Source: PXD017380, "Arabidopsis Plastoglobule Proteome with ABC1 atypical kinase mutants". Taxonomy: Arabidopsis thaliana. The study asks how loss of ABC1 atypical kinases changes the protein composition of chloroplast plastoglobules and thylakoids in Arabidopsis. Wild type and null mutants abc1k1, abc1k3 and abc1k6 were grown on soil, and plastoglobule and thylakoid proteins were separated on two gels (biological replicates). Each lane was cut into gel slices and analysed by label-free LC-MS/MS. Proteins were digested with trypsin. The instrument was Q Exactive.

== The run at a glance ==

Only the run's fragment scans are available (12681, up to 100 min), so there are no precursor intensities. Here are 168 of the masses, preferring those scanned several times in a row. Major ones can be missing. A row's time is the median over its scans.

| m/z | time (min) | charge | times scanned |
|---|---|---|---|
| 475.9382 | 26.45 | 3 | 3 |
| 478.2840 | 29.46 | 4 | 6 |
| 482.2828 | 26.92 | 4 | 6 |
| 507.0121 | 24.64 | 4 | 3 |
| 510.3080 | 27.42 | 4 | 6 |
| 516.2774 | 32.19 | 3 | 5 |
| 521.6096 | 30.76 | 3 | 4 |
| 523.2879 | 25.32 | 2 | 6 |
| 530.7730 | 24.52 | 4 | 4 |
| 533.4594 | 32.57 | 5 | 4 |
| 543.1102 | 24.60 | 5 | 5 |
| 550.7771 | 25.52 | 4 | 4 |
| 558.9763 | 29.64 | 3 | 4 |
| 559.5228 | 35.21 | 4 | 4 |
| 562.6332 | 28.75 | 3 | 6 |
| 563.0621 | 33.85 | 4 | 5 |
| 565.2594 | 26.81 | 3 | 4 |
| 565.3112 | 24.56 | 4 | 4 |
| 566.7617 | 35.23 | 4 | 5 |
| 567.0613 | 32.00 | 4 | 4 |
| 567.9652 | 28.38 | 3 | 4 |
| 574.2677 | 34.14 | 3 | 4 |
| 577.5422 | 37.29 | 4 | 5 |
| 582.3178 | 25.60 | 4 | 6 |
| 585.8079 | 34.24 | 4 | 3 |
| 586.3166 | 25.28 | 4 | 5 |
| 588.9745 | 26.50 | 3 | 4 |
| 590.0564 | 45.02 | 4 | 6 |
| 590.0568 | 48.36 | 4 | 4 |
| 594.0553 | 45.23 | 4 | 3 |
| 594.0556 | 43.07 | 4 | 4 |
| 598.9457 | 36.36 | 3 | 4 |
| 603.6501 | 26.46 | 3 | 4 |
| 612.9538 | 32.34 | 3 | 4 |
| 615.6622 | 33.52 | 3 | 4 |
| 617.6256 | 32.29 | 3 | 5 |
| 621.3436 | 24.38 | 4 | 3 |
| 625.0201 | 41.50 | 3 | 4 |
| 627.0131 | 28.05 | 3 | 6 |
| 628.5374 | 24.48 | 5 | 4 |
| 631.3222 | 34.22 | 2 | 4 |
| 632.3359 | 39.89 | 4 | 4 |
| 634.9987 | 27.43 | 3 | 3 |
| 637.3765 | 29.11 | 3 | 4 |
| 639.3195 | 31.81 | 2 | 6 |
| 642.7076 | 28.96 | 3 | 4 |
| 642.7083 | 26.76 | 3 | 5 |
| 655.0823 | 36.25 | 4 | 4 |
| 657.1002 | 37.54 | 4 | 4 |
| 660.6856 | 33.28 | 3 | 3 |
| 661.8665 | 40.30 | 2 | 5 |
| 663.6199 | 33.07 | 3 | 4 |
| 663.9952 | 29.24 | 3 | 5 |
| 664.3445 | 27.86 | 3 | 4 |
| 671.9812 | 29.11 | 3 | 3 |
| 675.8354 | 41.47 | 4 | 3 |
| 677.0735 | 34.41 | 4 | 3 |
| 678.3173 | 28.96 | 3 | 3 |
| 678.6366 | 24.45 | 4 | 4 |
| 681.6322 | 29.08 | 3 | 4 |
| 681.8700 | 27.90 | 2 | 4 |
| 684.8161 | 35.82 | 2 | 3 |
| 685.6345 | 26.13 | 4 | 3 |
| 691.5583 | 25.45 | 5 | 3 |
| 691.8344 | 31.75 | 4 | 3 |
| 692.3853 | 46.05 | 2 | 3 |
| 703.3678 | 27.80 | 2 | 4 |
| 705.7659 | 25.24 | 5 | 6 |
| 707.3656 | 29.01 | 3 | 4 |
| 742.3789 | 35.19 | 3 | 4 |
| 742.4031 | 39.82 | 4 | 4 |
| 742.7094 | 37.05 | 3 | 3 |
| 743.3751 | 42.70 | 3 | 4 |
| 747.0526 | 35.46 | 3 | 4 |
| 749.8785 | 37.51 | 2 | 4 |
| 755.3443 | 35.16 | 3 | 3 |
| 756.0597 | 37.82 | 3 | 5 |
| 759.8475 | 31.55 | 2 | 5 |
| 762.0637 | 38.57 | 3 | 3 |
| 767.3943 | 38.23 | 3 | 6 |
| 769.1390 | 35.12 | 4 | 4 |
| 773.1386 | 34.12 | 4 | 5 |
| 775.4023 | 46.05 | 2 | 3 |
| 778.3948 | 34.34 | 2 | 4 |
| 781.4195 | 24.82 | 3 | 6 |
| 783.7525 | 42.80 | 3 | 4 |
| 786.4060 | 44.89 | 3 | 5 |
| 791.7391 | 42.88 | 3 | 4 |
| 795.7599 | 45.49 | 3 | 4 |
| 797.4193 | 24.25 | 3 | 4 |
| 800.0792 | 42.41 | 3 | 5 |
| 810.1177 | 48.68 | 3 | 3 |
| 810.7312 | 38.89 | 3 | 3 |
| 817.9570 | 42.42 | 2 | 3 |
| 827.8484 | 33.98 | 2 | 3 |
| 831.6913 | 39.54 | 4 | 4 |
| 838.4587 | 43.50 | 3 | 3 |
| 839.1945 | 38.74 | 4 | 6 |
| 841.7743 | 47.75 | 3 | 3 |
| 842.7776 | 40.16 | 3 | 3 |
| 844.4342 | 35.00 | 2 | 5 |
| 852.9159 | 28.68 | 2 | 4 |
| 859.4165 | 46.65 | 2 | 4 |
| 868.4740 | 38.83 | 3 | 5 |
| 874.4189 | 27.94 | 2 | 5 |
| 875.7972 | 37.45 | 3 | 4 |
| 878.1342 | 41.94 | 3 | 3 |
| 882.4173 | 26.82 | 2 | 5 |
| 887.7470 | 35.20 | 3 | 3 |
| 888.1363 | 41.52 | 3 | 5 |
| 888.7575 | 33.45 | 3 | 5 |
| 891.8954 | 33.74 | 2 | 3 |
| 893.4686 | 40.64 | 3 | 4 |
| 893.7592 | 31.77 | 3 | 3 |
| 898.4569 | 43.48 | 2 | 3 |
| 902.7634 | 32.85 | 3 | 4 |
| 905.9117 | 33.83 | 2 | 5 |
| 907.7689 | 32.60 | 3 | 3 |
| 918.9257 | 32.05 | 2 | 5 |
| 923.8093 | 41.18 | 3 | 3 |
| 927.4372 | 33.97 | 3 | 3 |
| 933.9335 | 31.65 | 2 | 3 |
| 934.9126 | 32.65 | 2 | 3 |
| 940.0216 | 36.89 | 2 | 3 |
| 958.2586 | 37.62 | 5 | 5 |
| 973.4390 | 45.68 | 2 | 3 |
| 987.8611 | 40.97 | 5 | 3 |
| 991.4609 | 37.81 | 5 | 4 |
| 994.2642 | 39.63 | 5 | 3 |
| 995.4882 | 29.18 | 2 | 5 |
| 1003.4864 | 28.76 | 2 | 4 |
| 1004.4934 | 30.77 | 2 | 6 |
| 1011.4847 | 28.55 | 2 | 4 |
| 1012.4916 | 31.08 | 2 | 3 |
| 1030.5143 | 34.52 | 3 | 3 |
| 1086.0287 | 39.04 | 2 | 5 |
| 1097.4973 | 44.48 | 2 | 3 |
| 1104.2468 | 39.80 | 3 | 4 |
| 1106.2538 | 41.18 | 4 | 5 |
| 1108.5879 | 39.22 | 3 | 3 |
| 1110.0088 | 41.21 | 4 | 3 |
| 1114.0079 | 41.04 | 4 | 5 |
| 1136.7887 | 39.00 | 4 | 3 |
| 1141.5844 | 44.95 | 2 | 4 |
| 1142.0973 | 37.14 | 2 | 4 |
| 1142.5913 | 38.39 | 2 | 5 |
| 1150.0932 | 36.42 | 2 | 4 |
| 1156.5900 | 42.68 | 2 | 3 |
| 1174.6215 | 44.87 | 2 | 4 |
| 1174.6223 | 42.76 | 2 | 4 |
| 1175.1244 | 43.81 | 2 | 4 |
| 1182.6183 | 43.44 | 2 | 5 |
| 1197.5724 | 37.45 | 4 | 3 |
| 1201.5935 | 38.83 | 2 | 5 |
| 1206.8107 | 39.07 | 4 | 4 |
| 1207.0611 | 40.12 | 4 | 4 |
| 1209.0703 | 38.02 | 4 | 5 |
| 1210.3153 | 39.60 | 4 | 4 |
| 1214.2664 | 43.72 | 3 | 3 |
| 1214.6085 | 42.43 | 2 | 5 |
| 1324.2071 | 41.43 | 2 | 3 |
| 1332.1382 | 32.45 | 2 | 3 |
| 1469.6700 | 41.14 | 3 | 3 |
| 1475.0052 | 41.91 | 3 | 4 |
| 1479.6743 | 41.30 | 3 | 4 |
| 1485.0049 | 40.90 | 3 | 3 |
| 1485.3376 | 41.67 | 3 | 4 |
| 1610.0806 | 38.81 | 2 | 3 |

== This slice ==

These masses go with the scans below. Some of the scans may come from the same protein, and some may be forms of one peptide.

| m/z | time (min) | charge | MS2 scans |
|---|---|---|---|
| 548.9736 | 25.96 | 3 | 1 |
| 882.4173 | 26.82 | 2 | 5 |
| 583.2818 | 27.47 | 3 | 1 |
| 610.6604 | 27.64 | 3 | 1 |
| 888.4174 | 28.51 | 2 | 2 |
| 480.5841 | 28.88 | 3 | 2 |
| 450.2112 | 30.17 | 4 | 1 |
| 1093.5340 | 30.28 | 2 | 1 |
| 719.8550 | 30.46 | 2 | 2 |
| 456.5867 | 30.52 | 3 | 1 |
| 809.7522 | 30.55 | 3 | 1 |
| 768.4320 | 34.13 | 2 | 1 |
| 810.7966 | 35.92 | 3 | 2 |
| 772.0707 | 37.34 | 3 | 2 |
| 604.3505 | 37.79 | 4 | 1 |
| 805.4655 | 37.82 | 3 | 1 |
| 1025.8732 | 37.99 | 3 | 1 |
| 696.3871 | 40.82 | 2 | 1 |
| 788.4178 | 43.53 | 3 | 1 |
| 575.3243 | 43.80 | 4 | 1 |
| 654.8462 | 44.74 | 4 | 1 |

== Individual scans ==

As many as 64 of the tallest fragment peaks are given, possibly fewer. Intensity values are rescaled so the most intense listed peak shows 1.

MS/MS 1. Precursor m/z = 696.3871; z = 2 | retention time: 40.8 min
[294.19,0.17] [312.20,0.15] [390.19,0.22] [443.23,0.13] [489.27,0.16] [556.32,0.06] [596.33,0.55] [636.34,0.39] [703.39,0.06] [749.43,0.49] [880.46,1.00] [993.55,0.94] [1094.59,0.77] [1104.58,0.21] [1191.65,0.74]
Interpreted peaks:
m/z 489.27: y5
m/z 636.34: y6
m/z 749.43: y7
m/z 880.46: y8
m/z 993.55: y9
m/z 1094.59: y10
m/z 1191.65: y11
m/z 596.33: y11^2+
m/z 312.20: IPT internal
m/z 443.23: PTIM internal
m/z 556.32: PTIMI internal
m/z 703.39: PTIMIF internal
Call: SIPTIMIFVGGEK (confident, 99%)

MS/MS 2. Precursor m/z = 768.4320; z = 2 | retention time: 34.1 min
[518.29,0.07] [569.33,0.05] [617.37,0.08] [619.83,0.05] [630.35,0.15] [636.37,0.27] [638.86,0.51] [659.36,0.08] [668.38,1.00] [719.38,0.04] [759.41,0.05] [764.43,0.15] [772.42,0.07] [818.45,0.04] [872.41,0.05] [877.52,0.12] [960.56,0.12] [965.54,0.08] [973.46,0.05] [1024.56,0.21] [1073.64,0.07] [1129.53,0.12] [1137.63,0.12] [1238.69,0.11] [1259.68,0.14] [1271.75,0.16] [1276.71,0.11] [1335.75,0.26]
Against scan 1, the neutral mass is about 144.09 Da heavier. Shifted by that mass, divided by the ion's charge: that scan's y8 to 1024.56 (y9 here), y9 to 1137.63 (y10 here), y10 to 1238.69 (y11 here), y11 to 1335.75 (y12 here), y11^2+ to 668.38 (y12^2+ here).
Interpreted peaks:
m/z 518.29: y5
m/z 617.37: y6
m/z 764.43: y7
m/z 877.52: y8
m/z 1024.56: y9
m/z 1137.63: y10
m/z 569.33: y10^2+
m/z 1238.69: y11
m/z 1335.75: y12
m/z 668.38: y12^2+
m/z 772.42: b7
m/z 960.56: y9-64
m/z 1073.64: y10-64
m/z 1271.75: y12-64
m/z 636.37: y12-64^2+
m/z 659.36: y12-18^2+
Call: SIPTIM(ox)IFVGGEKK (confident, 99%)

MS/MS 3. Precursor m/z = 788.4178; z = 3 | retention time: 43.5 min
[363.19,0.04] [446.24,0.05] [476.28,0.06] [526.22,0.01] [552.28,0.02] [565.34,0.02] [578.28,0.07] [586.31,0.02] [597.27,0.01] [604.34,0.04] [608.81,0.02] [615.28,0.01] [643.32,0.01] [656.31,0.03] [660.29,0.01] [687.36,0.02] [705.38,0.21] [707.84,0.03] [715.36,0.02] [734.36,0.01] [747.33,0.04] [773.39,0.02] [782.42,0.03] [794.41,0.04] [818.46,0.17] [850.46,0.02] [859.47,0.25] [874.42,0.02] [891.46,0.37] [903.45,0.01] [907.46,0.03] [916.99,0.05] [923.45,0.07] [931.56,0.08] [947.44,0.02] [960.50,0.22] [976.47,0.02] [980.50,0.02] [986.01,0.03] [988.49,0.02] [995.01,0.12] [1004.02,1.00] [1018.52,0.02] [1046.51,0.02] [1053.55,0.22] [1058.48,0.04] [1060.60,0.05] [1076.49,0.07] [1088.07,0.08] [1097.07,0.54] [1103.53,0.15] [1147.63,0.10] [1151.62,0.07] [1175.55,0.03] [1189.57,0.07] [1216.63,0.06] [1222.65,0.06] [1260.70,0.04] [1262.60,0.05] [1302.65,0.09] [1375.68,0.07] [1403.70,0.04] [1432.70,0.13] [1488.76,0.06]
Interpreted peaks:
m/z 476.28: y4
m/z 604.34: y5
m/z 705.38: y6
m/z 818.46: y7
m/z 931.56: y8
m/z 1060.60: y9
m/z 1147.63: y10
m/z 1260.70: y11
m/z 859.47: y15^2+
m/z 916.99: y16^2+
m/z 960.50: y17^2+
m/z 1004.02: y18^2+
m/z 1053.55: y19^2+
m/z 1097.07: y20^2+
m/z 903.45: b9
m/z 1103.53: b11
m/z 552.28: b11^2+
m/z 1216.63: b12
m/z 608.81: b12^2+
m/z 1432.70: b14
m/z 773.39: b15^2+
m/z 687.36: y6-18
m/z 850.46: y15-18^2+
m/z 995.01: y18-18^2+
m/z 1088.07: y20-18^2+
m/z 643.32: b13-18^2+
m/z 707.84: b14-18^2+
m/z 782.42: precursor-18^3+
Call: GLSVSSDTRAEISELITQLESK (confident, 99%)

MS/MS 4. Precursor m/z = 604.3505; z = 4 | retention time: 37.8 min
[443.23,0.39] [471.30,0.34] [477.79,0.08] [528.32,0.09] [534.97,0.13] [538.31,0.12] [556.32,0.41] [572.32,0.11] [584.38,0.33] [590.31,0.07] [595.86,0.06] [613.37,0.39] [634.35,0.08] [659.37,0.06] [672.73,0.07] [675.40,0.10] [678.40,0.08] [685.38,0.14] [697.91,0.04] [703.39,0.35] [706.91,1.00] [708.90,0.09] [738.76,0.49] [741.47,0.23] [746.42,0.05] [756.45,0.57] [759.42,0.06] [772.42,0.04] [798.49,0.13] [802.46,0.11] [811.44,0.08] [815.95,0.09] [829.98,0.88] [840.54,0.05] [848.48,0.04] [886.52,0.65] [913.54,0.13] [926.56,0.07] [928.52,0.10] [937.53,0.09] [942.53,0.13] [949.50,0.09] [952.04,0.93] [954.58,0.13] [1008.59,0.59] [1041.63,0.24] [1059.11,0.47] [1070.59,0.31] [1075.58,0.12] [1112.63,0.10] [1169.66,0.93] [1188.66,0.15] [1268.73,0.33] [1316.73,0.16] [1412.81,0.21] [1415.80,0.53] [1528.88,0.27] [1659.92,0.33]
Interpreted peaks:
m/z 584.38: y6
m/z 913.54: y9
m/z 1041.63: y10
m/z 678.40: y13^2+
m/z 1412.81: y14
m/z 706.91: y14^2+
m/z 756.45: y15^2+
m/z 829.98: y16^2+
m/z 886.52: y17^2+
m/z 952.04: y18^2+
m/z 1008.59: y19^2+
m/z 672.73: y19^3+
m/z 1059.11: y20^2+
m/z 738.76: y21^3+
m/z 697.91: y14-18^2+
m/z 556.32: PTIMI internal
m/z 703.39: PTIMIF internal
Call: SIPTIMIFVGGEKKDTIIGAVPK (confident, 99%)

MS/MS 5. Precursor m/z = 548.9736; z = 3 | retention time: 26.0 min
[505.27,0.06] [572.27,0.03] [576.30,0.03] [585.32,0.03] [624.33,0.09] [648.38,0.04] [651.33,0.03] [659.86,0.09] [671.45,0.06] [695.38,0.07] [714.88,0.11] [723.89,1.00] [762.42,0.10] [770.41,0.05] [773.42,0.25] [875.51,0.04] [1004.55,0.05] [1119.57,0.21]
Interpreted peaks:
m/z 648.38: y5
m/z 762.42: y6
m/z 875.51: y7
m/z 1004.55: y8
m/z 1119.57: y9
m/z 624.33: y10^2+
m/z 659.86: y11^2+
m/z 695.38: y12^2+
m/z 723.89: y13^2+
m/z 773.42: y14^2+
m/z 770.41: b8
m/z 714.88: y13-18^2+
Call: VVGAAKDEINEKLMK (confident, 99%)

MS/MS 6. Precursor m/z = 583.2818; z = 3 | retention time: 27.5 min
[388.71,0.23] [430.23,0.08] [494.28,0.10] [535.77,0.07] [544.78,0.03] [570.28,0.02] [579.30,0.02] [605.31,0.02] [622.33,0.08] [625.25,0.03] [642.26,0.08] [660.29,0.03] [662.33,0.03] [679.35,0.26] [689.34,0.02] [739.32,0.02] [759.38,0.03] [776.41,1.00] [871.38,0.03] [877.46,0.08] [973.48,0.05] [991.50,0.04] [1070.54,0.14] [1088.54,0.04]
Interpreted peaks:
m/z 494.28: y4
m/z 622.33: y5
m/z 679.35: y6
m/z 776.41: y7
m/z 388.71: y7^2+
m/z 877.46: y8
m/z 991.50: y9
m/z 1088.54: y10
m/z 544.78: y10^2+
m/z 660.29: b6
m/z 871.38: b8
m/z 605.31: y5-17
m/z 662.33: y6-17
m/z 759.38: y7-17
m/z 430.23: y8-18^2+
m/z 973.48: y9-18
m/z 1070.54: y10-18
m/z 535.77: y10-18^2+
m/z 579.30: y11-18^2+
m/z 642.26: b6-18
m/z 739.32: b7-18
Call: LNTDESPNTPGQYGVR (fairly confident, 90%)

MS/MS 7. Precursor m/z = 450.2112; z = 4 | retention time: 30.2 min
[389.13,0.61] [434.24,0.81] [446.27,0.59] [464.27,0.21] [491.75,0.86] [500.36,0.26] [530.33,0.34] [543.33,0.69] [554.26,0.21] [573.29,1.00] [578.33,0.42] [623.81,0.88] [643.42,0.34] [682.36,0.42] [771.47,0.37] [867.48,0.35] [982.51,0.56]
Interpreted peaks:
m/z 554.26: y4
m/z 682.36: y5
m/z 867.48: y7
m/z 434.24: y7^2+
m/z 982.51: y8
m/z 491.75: y8^2+
m/z 573.29: y9^2+
m/z 623.81: y10^2+
Call: SWDYTYDGKKEMFK (fairly confident, 90%)

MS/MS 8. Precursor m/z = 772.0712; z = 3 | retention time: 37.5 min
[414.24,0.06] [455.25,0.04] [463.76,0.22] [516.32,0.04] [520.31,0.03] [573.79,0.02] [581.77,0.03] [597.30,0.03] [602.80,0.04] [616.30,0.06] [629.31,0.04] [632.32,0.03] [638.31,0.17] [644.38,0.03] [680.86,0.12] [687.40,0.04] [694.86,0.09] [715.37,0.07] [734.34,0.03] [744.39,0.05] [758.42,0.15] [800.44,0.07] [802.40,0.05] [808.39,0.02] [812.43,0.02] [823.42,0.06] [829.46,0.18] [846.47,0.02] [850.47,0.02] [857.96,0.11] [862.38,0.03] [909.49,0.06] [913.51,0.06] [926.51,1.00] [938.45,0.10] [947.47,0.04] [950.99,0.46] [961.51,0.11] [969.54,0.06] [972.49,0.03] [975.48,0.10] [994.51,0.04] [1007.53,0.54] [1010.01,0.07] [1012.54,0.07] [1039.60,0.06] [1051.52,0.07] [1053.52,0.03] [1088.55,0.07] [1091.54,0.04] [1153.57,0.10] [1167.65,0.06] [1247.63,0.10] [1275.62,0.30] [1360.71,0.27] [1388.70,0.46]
Interpreted peaks:
m/z 516.32: y4
m/z 644.38: y5
m/z 758.42: y6
m/z 829.46: y7
m/z 926.51: y8
m/z 463.76: y8^2+
m/z 1039.60: y9
m/z 520.31: y9^2+
m/z 1167.65: y11
m/z 800.44: y14^2+
m/z 857.96: y15^2+
m/z 950.99: y16^2+
m/z 1007.53: y17^2+
m/z 414.24: b4
m/z 602.80: b10^2+
m/z 1275.62: b11
m/z 638.31: b11^2+
m/z 1388.70: b12
m/z 694.86: b12^2+
m/z 812.43: y7-17
m/z 909.49: y8-17
m/z 455.25: y8-17^2+
m/z 629.31: b11-18^2+
m/z 947.47: b17-18^2+
m/z 1247.63: a11
m/z 1360.71: a12
Call: DGKLWDRFEGALPANQLVER (confident, 99%)

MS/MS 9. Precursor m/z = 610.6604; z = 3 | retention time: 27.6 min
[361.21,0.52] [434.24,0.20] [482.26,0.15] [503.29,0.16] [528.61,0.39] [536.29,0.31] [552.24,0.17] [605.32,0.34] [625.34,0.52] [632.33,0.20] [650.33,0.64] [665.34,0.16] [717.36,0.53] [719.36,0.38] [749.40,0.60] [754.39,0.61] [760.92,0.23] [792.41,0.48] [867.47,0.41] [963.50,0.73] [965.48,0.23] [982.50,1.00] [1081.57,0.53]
Interpreted peaks:
m/z 625.34: y6
m/z 754.39: y7
m/z 867.47: y8
m/z 434.24: y8^2+
m/z 982.50: y9
m/z 1081.57: y10
m/z 792.41: y14^2+
m/z 528.61: y14^3+
m/z 503.29: b4
m/z 650.33: b5
m/z 749.40: b6
m/z 963.50: b8
m/z 482.26: b8^2+
m/z 965.48: y9-17
m/z 719.36: y13-18^2+
m/z 632.33: b5-18
Call: FVKQM(ox)VVDIEGHVNKA (confident, 99%)

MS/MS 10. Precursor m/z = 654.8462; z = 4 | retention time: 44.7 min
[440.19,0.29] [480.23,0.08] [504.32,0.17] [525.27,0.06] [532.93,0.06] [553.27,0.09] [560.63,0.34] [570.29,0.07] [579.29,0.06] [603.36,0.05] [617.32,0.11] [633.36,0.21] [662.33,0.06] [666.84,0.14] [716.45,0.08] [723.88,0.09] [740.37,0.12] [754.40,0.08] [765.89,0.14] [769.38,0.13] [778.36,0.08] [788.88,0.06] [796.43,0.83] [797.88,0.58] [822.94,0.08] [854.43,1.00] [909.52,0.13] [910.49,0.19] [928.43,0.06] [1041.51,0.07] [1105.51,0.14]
Interpreted peaks:
m/z 504.32: y4
m/z 633.36: y5
m/z 796.43: y6
m/z 909.52: y7
m/z 480.23: b5
m/z 579.29: b6
m/z 1105.51: b10
m/z 553.27: b10^2+
m/z 617.32: b11^2+
m/z 666.84: b12^2+
m/z 740.37: b13^2+
m/z 797.88: b14^2+
m/z 854.43: b15^2+
m/z 662.33: b7-64
m/z 928.43: b9-64
m/z 1041.51: b10-64
m/z 788.88: b14-18^2+
m/z 440.19: YEF internal
Call: GLDGHVM(ox)EHLKVFDIIYEFIPK (confident, 99%)

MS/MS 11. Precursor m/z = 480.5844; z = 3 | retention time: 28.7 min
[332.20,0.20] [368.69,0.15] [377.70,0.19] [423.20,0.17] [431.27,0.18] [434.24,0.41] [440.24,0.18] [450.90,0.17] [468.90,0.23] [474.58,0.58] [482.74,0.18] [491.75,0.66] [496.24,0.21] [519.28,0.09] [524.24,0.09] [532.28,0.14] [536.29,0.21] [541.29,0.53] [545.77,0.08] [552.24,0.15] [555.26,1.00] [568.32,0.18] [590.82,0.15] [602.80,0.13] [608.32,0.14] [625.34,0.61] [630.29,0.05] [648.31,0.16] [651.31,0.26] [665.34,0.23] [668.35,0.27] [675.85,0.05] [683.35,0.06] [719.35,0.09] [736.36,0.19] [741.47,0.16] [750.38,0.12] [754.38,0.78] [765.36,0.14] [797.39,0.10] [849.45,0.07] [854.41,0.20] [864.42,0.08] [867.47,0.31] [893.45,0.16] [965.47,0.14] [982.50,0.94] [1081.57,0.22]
Against scan 9, this peptide measures about 390.23 Da lighter. Shared peaks include scan 9's y6, y7, y8, y8^2+, y9 and y10.
Interpreted peaks:
m/z 332.20: y3
m/z 431.27: y4
m/z 568.32: y5
m/z 625.34: y6
m/z 754.38: y7
m/z 377.70: y7^2+
m/z 867.47: y8
m/z 434.24: y8^2+
m/z 982.50: y9
m/z 491.75: y9^2+
m/z 1081.57: y10
m/z 541.29: y10^2+
m/z 590.82: y11^2+
m/z 675.85: b12^2+
m/z 608.32: y6-17
m/z 736.36: y7-18
m/z 368.69: y7-18^2+
m/z 849.45: y8-18
m/z 965.47: y9-17
m/z 482.74: y9-18^2+
m/z 532.28: y10-18^2+
m/z 555.26: b5-18
m/z 668.35: b6-18
m/z 797.39: b7-18
m/z 854.41: b8-18
m/z 496.24: b9-18^2+
m/z 545.77: b10-18^2+
m/z 602.80: b11-18^2+
m/z 474.58: precursor-18^3+
m/z 423.20: EGHV internal
Call: QMVVDIEGHVNKA (confident, 99%)

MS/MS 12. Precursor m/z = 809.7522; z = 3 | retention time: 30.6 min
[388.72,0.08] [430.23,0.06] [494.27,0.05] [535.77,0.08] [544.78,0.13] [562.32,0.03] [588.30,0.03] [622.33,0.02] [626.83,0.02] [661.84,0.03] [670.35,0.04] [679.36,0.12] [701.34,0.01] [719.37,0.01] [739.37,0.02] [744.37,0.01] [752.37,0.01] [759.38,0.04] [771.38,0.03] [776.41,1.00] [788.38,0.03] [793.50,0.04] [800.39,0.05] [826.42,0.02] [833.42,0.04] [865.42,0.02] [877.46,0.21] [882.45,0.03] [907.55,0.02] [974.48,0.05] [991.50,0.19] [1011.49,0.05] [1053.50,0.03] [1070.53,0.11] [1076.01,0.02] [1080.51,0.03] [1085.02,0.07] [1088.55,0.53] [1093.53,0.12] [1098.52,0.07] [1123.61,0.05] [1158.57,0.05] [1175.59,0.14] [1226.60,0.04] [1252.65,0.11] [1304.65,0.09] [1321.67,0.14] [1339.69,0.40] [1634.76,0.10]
Compared with scan 6, this peptide measures about 679.41 Da heavier. Recurring here: scan 6's y4, y5, y6, y7, y8, y9, y10 and y10^2+. Moved by the same mass: scan 6's b6 to 1339.69 (b11 here).
Interpreted peaks:
m/z 494.27: y4
m/z 622.33: y5
m/z 679.36: y6
m/z 776.41: y7
m/z 877.46: y8
m/z 991.50: y9
m/z 1088.55: y10
m/z 544.78: y10^2+
m/z 1175.59: y11
m/z 588.30: y11^2+
m/z 1634.76: y15
m/z 1093.53: y19^2+
m/z 793.50: b6
m/z 907.55: b7
m/z 1123.61: b9
m/z 562.32: b9^2+
m/z 1252.65: b10
m/z 626.83: b10^2+
m/z 1339.69: b11
m/z 670.35: b11^2+
m/z 826.42: b14^2+
m/z 759.38: y7-17
m/z 430.23: y8-18^2+
m/z 974.48: y9-17
m/z 1070.53: y10-18
m/z 535.77: y10-18^2+
m/z 1158.57: y11-17
m/z 865.42: y16-18^2+
m/z 1011.49: y18-17^2+
m/z 1085.02: y19-17^2+
m/z 1321.67: b11-18
m/z 661.84: b11-17^2+
Call: IKFYKLNTDESPNTPGQYGVR (confident, 99%)

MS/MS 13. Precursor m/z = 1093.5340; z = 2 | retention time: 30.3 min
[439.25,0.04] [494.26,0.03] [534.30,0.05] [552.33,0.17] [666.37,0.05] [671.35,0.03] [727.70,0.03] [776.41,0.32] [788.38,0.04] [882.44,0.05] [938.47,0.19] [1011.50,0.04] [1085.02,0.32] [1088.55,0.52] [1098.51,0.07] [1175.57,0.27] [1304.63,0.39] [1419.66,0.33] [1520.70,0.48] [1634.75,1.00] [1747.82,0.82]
Compared with scan 12, the neutral mass is about 241.18 Da lighter. Recurring here: scan 12's y4, y7, y10, y11 and y15. Shifted by that mass: scan 12's b6 to 552.33 (b4 here), b7 to 666.37 (b5 here), b9 to 882.44 (b7 here), b11 to 1098.51 (b9 here).
Interpreted peaks:
m/z 494.26: y4
m/z 776.41: y7
m/z 1088.55: y10
m/z 1175.57: y11
m/z 1304.63: y12
m/z 1419.66: y13
m/z 1520.70: y14
m/z 1634.75: y15
m/z 1747.82: y16
m/z 938.47: y17^2+
m/z 552.33: b4
m/z 666.37: b5
m/z 882.44: b7
m/z 1098.51: b9
m/z 534.30: b4-18
m/z 1085.02: precursor-17^2+
Call: FYKLNTDESPNTPGQYGVR (confident, 99%)

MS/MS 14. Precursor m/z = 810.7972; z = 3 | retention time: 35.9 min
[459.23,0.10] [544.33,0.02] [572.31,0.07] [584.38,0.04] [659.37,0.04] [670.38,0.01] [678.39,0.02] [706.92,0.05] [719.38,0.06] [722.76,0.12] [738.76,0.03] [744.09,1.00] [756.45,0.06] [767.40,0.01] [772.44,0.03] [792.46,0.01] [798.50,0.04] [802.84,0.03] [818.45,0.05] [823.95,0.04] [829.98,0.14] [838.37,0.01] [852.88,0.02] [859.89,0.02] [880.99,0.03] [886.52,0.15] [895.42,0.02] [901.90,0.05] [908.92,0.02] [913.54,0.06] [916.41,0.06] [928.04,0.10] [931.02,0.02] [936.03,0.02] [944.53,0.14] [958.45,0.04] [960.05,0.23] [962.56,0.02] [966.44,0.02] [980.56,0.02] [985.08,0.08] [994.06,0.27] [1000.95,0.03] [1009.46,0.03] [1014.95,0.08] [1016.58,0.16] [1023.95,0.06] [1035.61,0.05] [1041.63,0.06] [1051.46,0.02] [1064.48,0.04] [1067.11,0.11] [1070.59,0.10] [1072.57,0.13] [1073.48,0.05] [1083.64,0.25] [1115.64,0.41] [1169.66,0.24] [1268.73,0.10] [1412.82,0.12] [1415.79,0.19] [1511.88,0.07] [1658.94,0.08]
Relative to scan 4, the neutral mass is about 16.00 Da heavier. Shared peaks include that scan's y9, y10, y13^2+, y14, y14^2+, y15^2+, y16^2+ and y17^2+. Moved by the same mass, divided by the ion's charge: that scan's y18^2+ to 960.05, y19^2+ to 1016.58, y20^2+ to 1067.11, y21^3+ to 744.09.
Interpreted peaks:
m/z 584.38: y6
m/z 798.50: y8
m/z 913.54: y9
m/z 1041.63: y10
m/z 678.39: y13^2+
m/z 1412.82: y14
m/z 706.92: y14^2+
m/z 1511.88: y15
m/z 756.45: y15^2+
m/z 1658.94: y16
m/z 829.98: y16^2+
m/z 886.52: y17^2+
m/z 960.05: y18^2+
m/z 1016.58: y19^2+
m/z 1067.11: y20^2+
m/z 1115.64: y21^2+
m/z 744.09: y21^3+
m/z 772.44: b7
m/z 980.56: b18^2+
m/z 928.04: y18-64^2+
m/z 1083.64: y21-64^2+
m/z 459.23: PTIM(ox) internal
m/z 572.31: PTIM(ox)I internal
m/z 719.38: PTIM(ox)IF internal
Call: SIPTIM(ox)IFVGGEKKDTIIGAVPK (confident, 99%)

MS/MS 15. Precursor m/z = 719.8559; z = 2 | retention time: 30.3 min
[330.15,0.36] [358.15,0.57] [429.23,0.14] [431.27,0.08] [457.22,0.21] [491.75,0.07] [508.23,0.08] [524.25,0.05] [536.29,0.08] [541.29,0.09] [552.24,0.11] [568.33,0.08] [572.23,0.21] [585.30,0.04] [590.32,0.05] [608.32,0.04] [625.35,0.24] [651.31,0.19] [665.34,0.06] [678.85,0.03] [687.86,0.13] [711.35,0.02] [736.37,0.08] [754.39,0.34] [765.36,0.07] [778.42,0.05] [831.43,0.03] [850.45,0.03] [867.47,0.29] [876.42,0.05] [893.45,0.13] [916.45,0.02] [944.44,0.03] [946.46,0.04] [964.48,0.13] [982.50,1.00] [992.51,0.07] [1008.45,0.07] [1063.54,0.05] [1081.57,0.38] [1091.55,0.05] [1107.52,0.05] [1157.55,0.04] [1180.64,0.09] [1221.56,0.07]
Against scan 11, this peptide measures about 1.03 Da lighter. The peaks in common include that scan's y5, y6, y7, y8, y9, y9^2+, y10 and y10^2+.
Interpreted peaks:
m/z 431.27: y4
m/z 568.33: y5
m/z 625.35: y6
m/z 754.39: y7
m/z 867.47: y8
m/z 982.50: y9
m/z 491.75: y9^2+
m/z 1081.57: y10
m/z 541.29: y10^2+
m/z 1180.64: y11
m/z 358.15: b3
m/z 457.22: b4
m/z 572.23: b5
m/z 1008.45: b9
m/z 1107.52: b10
m/z 1221.56: b11
m/z 608.32: y6-17
m/z 736.37: y7-18
m/z 850.45: y8-17
m/z 964.48: y9-18
m/z 1063.54: y10-18
m/z 330.15: a3
m/z 687.86: precursor-64^2+
m/z 711.35: precursor-17^2+
Call: (pyro)-QM(ox)VVDIEGHVNKA (confident, 99%)

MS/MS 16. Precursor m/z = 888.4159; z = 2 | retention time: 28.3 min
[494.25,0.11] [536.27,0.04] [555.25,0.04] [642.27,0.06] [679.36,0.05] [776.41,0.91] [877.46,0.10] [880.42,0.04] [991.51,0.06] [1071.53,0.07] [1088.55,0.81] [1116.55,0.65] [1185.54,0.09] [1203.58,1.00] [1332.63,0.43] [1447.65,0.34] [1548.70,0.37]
Relative to scan 6, the neutral mass is about 27.99 Da heavier. Shared peaks include that scan's y6, y7, y8, y9 and y10.
Interpreted peaks:
m/z 679.36: y6
m/z 776.41: y7
m/z 877.46: y8
m/z 991.51: y9
m/z 1088.55: y10
m/z 1203.58: y11
m/z 1332.63: y12
m/z 1447.65: y13
m/z 1548.70: y14
m/z 1071.53: y10-17
m/z 536.27: y10-17^2+
Call: LNTDES(fo)PNTPGQYGVR (fairly confident, 90%)

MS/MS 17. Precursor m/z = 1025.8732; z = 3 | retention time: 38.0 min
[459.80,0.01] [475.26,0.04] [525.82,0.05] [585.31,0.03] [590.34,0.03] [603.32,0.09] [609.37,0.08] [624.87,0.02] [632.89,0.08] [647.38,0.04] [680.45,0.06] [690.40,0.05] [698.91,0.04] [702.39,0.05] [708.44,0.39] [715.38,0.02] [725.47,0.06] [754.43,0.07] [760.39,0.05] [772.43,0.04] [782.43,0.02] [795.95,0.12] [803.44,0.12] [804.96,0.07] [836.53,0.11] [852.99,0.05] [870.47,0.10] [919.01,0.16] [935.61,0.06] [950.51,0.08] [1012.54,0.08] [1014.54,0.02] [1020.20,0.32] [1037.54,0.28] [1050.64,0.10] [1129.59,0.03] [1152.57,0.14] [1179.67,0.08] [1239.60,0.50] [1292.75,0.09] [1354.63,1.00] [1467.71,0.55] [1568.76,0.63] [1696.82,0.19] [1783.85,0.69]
Interpreted peaks:
m/z 475.26: y4
m/z 603.32: y5
m/z 702.39: y6
m/z 803.44: y7
m/z 950.51: y8
m/z 1037.54: y9
m/z 1152.57: y10
m/z 1239.60: y11
m/z 1354.63: y12
m/z 1467.71: y13
m/z 1568.76: y14
m/z 1696.82: y15
m/z 1783.85: y16
m/z 609.37: b5
m/z 708.44: b6
m/z 836.53: b7
m/z 935.61: b8
m/z 1050.64: b9
m/z 525.82: b9^2+
m/z 1179.67: b10
m/z 590.34: b10^2+
m/z 1292.75: b11
m/z 690.40: b12^2+
m/z 754.43: b13^2+
m/z 804.96: b14^2+
m/z 919.01: b16^2+
m/z 585.31: y5-18
m/z 459.80: b8-17^2+
m/z 795.95: b14-18^2+
m/z 852.99: b15-17^2+
m/z 680.45: a6
m/z 1020.20: precursor-17^3+
Call: RIEPLVKVDEISQTIDSDSFTVQNSVR (confident, 99%)

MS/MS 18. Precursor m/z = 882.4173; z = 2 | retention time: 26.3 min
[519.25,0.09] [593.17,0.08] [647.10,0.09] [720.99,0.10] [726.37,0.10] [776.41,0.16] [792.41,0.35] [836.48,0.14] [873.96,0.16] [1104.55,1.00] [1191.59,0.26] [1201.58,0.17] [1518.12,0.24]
Interpreted peaks:
m/z 792.41: y7
m/z 1104.55: y10
m/z 1191.59: y11
Call: LNTDESPNTP(ox)GQYGVR (doubtful, 25%); else LNTDESP(ox)NTPGQYGVR (doubtful, 5%)
The doubt is over which residue is modified.

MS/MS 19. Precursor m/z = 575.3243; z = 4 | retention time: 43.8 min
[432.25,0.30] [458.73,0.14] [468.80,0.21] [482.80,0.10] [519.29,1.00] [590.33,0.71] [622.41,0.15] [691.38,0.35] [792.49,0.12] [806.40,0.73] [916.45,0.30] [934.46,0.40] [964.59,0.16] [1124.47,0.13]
Interpreted peaks:
m/z 519.29: y5
m/z 590.33: y6
m/z 691.38: y7
m/z 806.40: y8
m/z 934.46: y9
m/z 964.59: b9
m/z 482.80: b9^2+
m/z 916.45: y9-18
m/z 458.73: y9-18^2+
Call: IDLNPIKGLLTSVQDTASSVAR (fairly confident, 90%)

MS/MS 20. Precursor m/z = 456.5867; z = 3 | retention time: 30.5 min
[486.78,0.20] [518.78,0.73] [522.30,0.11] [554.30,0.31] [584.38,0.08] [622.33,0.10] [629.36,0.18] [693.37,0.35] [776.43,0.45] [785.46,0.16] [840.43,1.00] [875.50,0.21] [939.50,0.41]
Interpreted peaks:
m/z 622.33: y5
m/z 693.37: y6
m/z 840.43: y7
m/z 939.50: y8
m/z 518.78: y9^2+
m/z 554.30: y10^2+
m/z 629.36: y6-64
m/z 776.43: y7-64
m/z 875.50: y8-64
m/z 486.78: y9-64^2+
m/z 522.30: y10-64^2+
Call: FIAPVFAEM(ox)AKK (confident, 99%)

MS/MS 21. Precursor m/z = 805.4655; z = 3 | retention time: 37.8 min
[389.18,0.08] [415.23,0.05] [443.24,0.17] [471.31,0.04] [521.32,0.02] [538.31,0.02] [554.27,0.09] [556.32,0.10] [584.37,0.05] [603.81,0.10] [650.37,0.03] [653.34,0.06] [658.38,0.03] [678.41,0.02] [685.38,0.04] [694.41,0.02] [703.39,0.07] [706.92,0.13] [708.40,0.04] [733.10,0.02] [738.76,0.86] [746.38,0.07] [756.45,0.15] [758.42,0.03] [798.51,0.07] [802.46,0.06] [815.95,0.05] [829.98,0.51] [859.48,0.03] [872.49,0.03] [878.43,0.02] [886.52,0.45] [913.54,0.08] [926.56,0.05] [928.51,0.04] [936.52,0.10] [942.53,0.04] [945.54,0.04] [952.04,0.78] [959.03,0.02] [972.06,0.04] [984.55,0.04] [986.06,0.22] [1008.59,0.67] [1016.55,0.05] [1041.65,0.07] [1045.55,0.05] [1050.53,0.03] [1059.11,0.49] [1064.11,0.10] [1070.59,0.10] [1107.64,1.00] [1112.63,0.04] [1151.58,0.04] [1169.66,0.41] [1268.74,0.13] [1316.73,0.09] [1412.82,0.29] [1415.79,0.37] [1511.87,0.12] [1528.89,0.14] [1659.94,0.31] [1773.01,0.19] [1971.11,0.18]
The same neutral mass as scan 4, in a different charge state and at about the same time. Recurring here: scan 4's y14, y14^2+, y16^2+, y17^2+, y18^2+, y19^2+, y20^2+ and y21^3+.
Interpreted peaks:
m/z 584.37: y6
m/z 798.51: y8
m/z 913.54: y9
m/z 1041.65: y10
m/z 521.32: y10^2+
m/z 678.41: y13^2+
m/z 1412.82: y14
m/z 706.92: y14^2+
m/z 1511.87: y15
m/z 829.98: y16^2+
m/z 886.52: y17^2+
m/z 952.04: y18^2+
m/z 1008.59: y19^2+
m/z 1059.11: y20^2+
m/z 1107.64: y21^2+
m/z 738.76: y21^3+
m/z 756.45: b7
m/z 859.48: b16^2+
m/z 984.55: b9-18
m/z 443.24: PTIM internal
m/z 556.32: PTIMI internal
m/z 703.39: PTIMIF internal
Call: SIPTIMIFVGGEKKDTIIGAVPK (confident, 99%)

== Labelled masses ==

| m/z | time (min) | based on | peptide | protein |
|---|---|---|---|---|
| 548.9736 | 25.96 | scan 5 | VVGAAKDEINEKLMK | TRX5 |
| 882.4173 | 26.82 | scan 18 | LNTDESPNTP(ox)GQYGVR (only a guess) | TRXM2, if the peptide is right |
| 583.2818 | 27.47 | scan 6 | LNTDESPNTPGQYGVR | TRXM2 |
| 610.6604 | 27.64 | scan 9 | FVKQM(ox)VVDIEGHVNKA | AT4G23670 protein (Q9SUR0) |
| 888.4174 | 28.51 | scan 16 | LNTDES(fo)PNTPGQYGVR | TRXM2 |
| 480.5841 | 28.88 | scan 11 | QMVVDIEGHVNKA | AT4G23670 protein (Q9SUR0) |
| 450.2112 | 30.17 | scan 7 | SWDYTYDGKKEMFK | AT4G23670 protein (Q9SUR0) |
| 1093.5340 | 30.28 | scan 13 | FYKLNTDESPNTPGQYGVR | TRXM2 |
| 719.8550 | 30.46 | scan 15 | (pyro)-QM(ox)VVDIEGHVNKA | AT4G23670 protein (Q9SUR0) |
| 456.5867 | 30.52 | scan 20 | FIAPVFAEM(ox)AKK | TRX5 |
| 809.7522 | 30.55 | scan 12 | IKFYKLNTDESPNTPGQYGVR | TRXM2 |
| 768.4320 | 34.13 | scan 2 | SIPTIM(ox)IFVGGEKK | TRXM2 |
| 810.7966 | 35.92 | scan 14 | SIPTIM(ox)IFVGGEKKDTIIGAVPK | TRXM2 |
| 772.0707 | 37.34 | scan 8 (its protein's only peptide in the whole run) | DGKLWDRFEGALPANQLVER | At1g43560 (rests on one peptide) |
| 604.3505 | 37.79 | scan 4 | SIPTIMIFVGGEKKDTIIGAVPK | TRXM2 |
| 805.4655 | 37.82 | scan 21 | SIPTIMIFVGGEKKDTIIGAVPK | TRXM2 |
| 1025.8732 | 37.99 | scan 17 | RIEPLVKVDEISQTIDSDSFTVQNSVR | PAP1 |
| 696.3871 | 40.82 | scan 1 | SIPTIMIFVGGEK | TRXM2 |
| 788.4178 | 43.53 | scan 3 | GLSVSSDTRAEISELITQLESK | PAP1 |
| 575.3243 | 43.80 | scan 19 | IDLNPIKGLLTSVQDTASSVAR | PAP1 |
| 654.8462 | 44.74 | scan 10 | GLDGHVM(ox)EHLKVFDIIYEFIPK | AT4G23670 protein (Q9SUR0) |

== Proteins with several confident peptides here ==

- Scans 1, 2, 4, 6, 12, 13, 14, 16 and 21: 6 peptides of Thioredoxin M2, chloroplastic (TRXM2, Q9SEU8). These scans cover residues 131-174 of its 186 residues. Scan 18 may belong here too.
- Scans 3, 17 and 19: 3 peptides of Probable plastid-lipid-associated protein 1, chloroplastic (PAP1, O81439). These scans cover residues 108-129, 163-189 and 244-265 of its 318 residues.
- Scans 5 and 20: 2 peptides of Thioredoxin H5 (TRX5, Q39241). These scans cover residues 44-55 and 96-110 of its 118 residues.
- Scans 7, 9, 10, 11 and 15: 4 peptides of AT4G23670 protein (At4g23670, Q9SUR0). These scans cover residues 57-70, 86-107 and 136-151 of its 151 residues.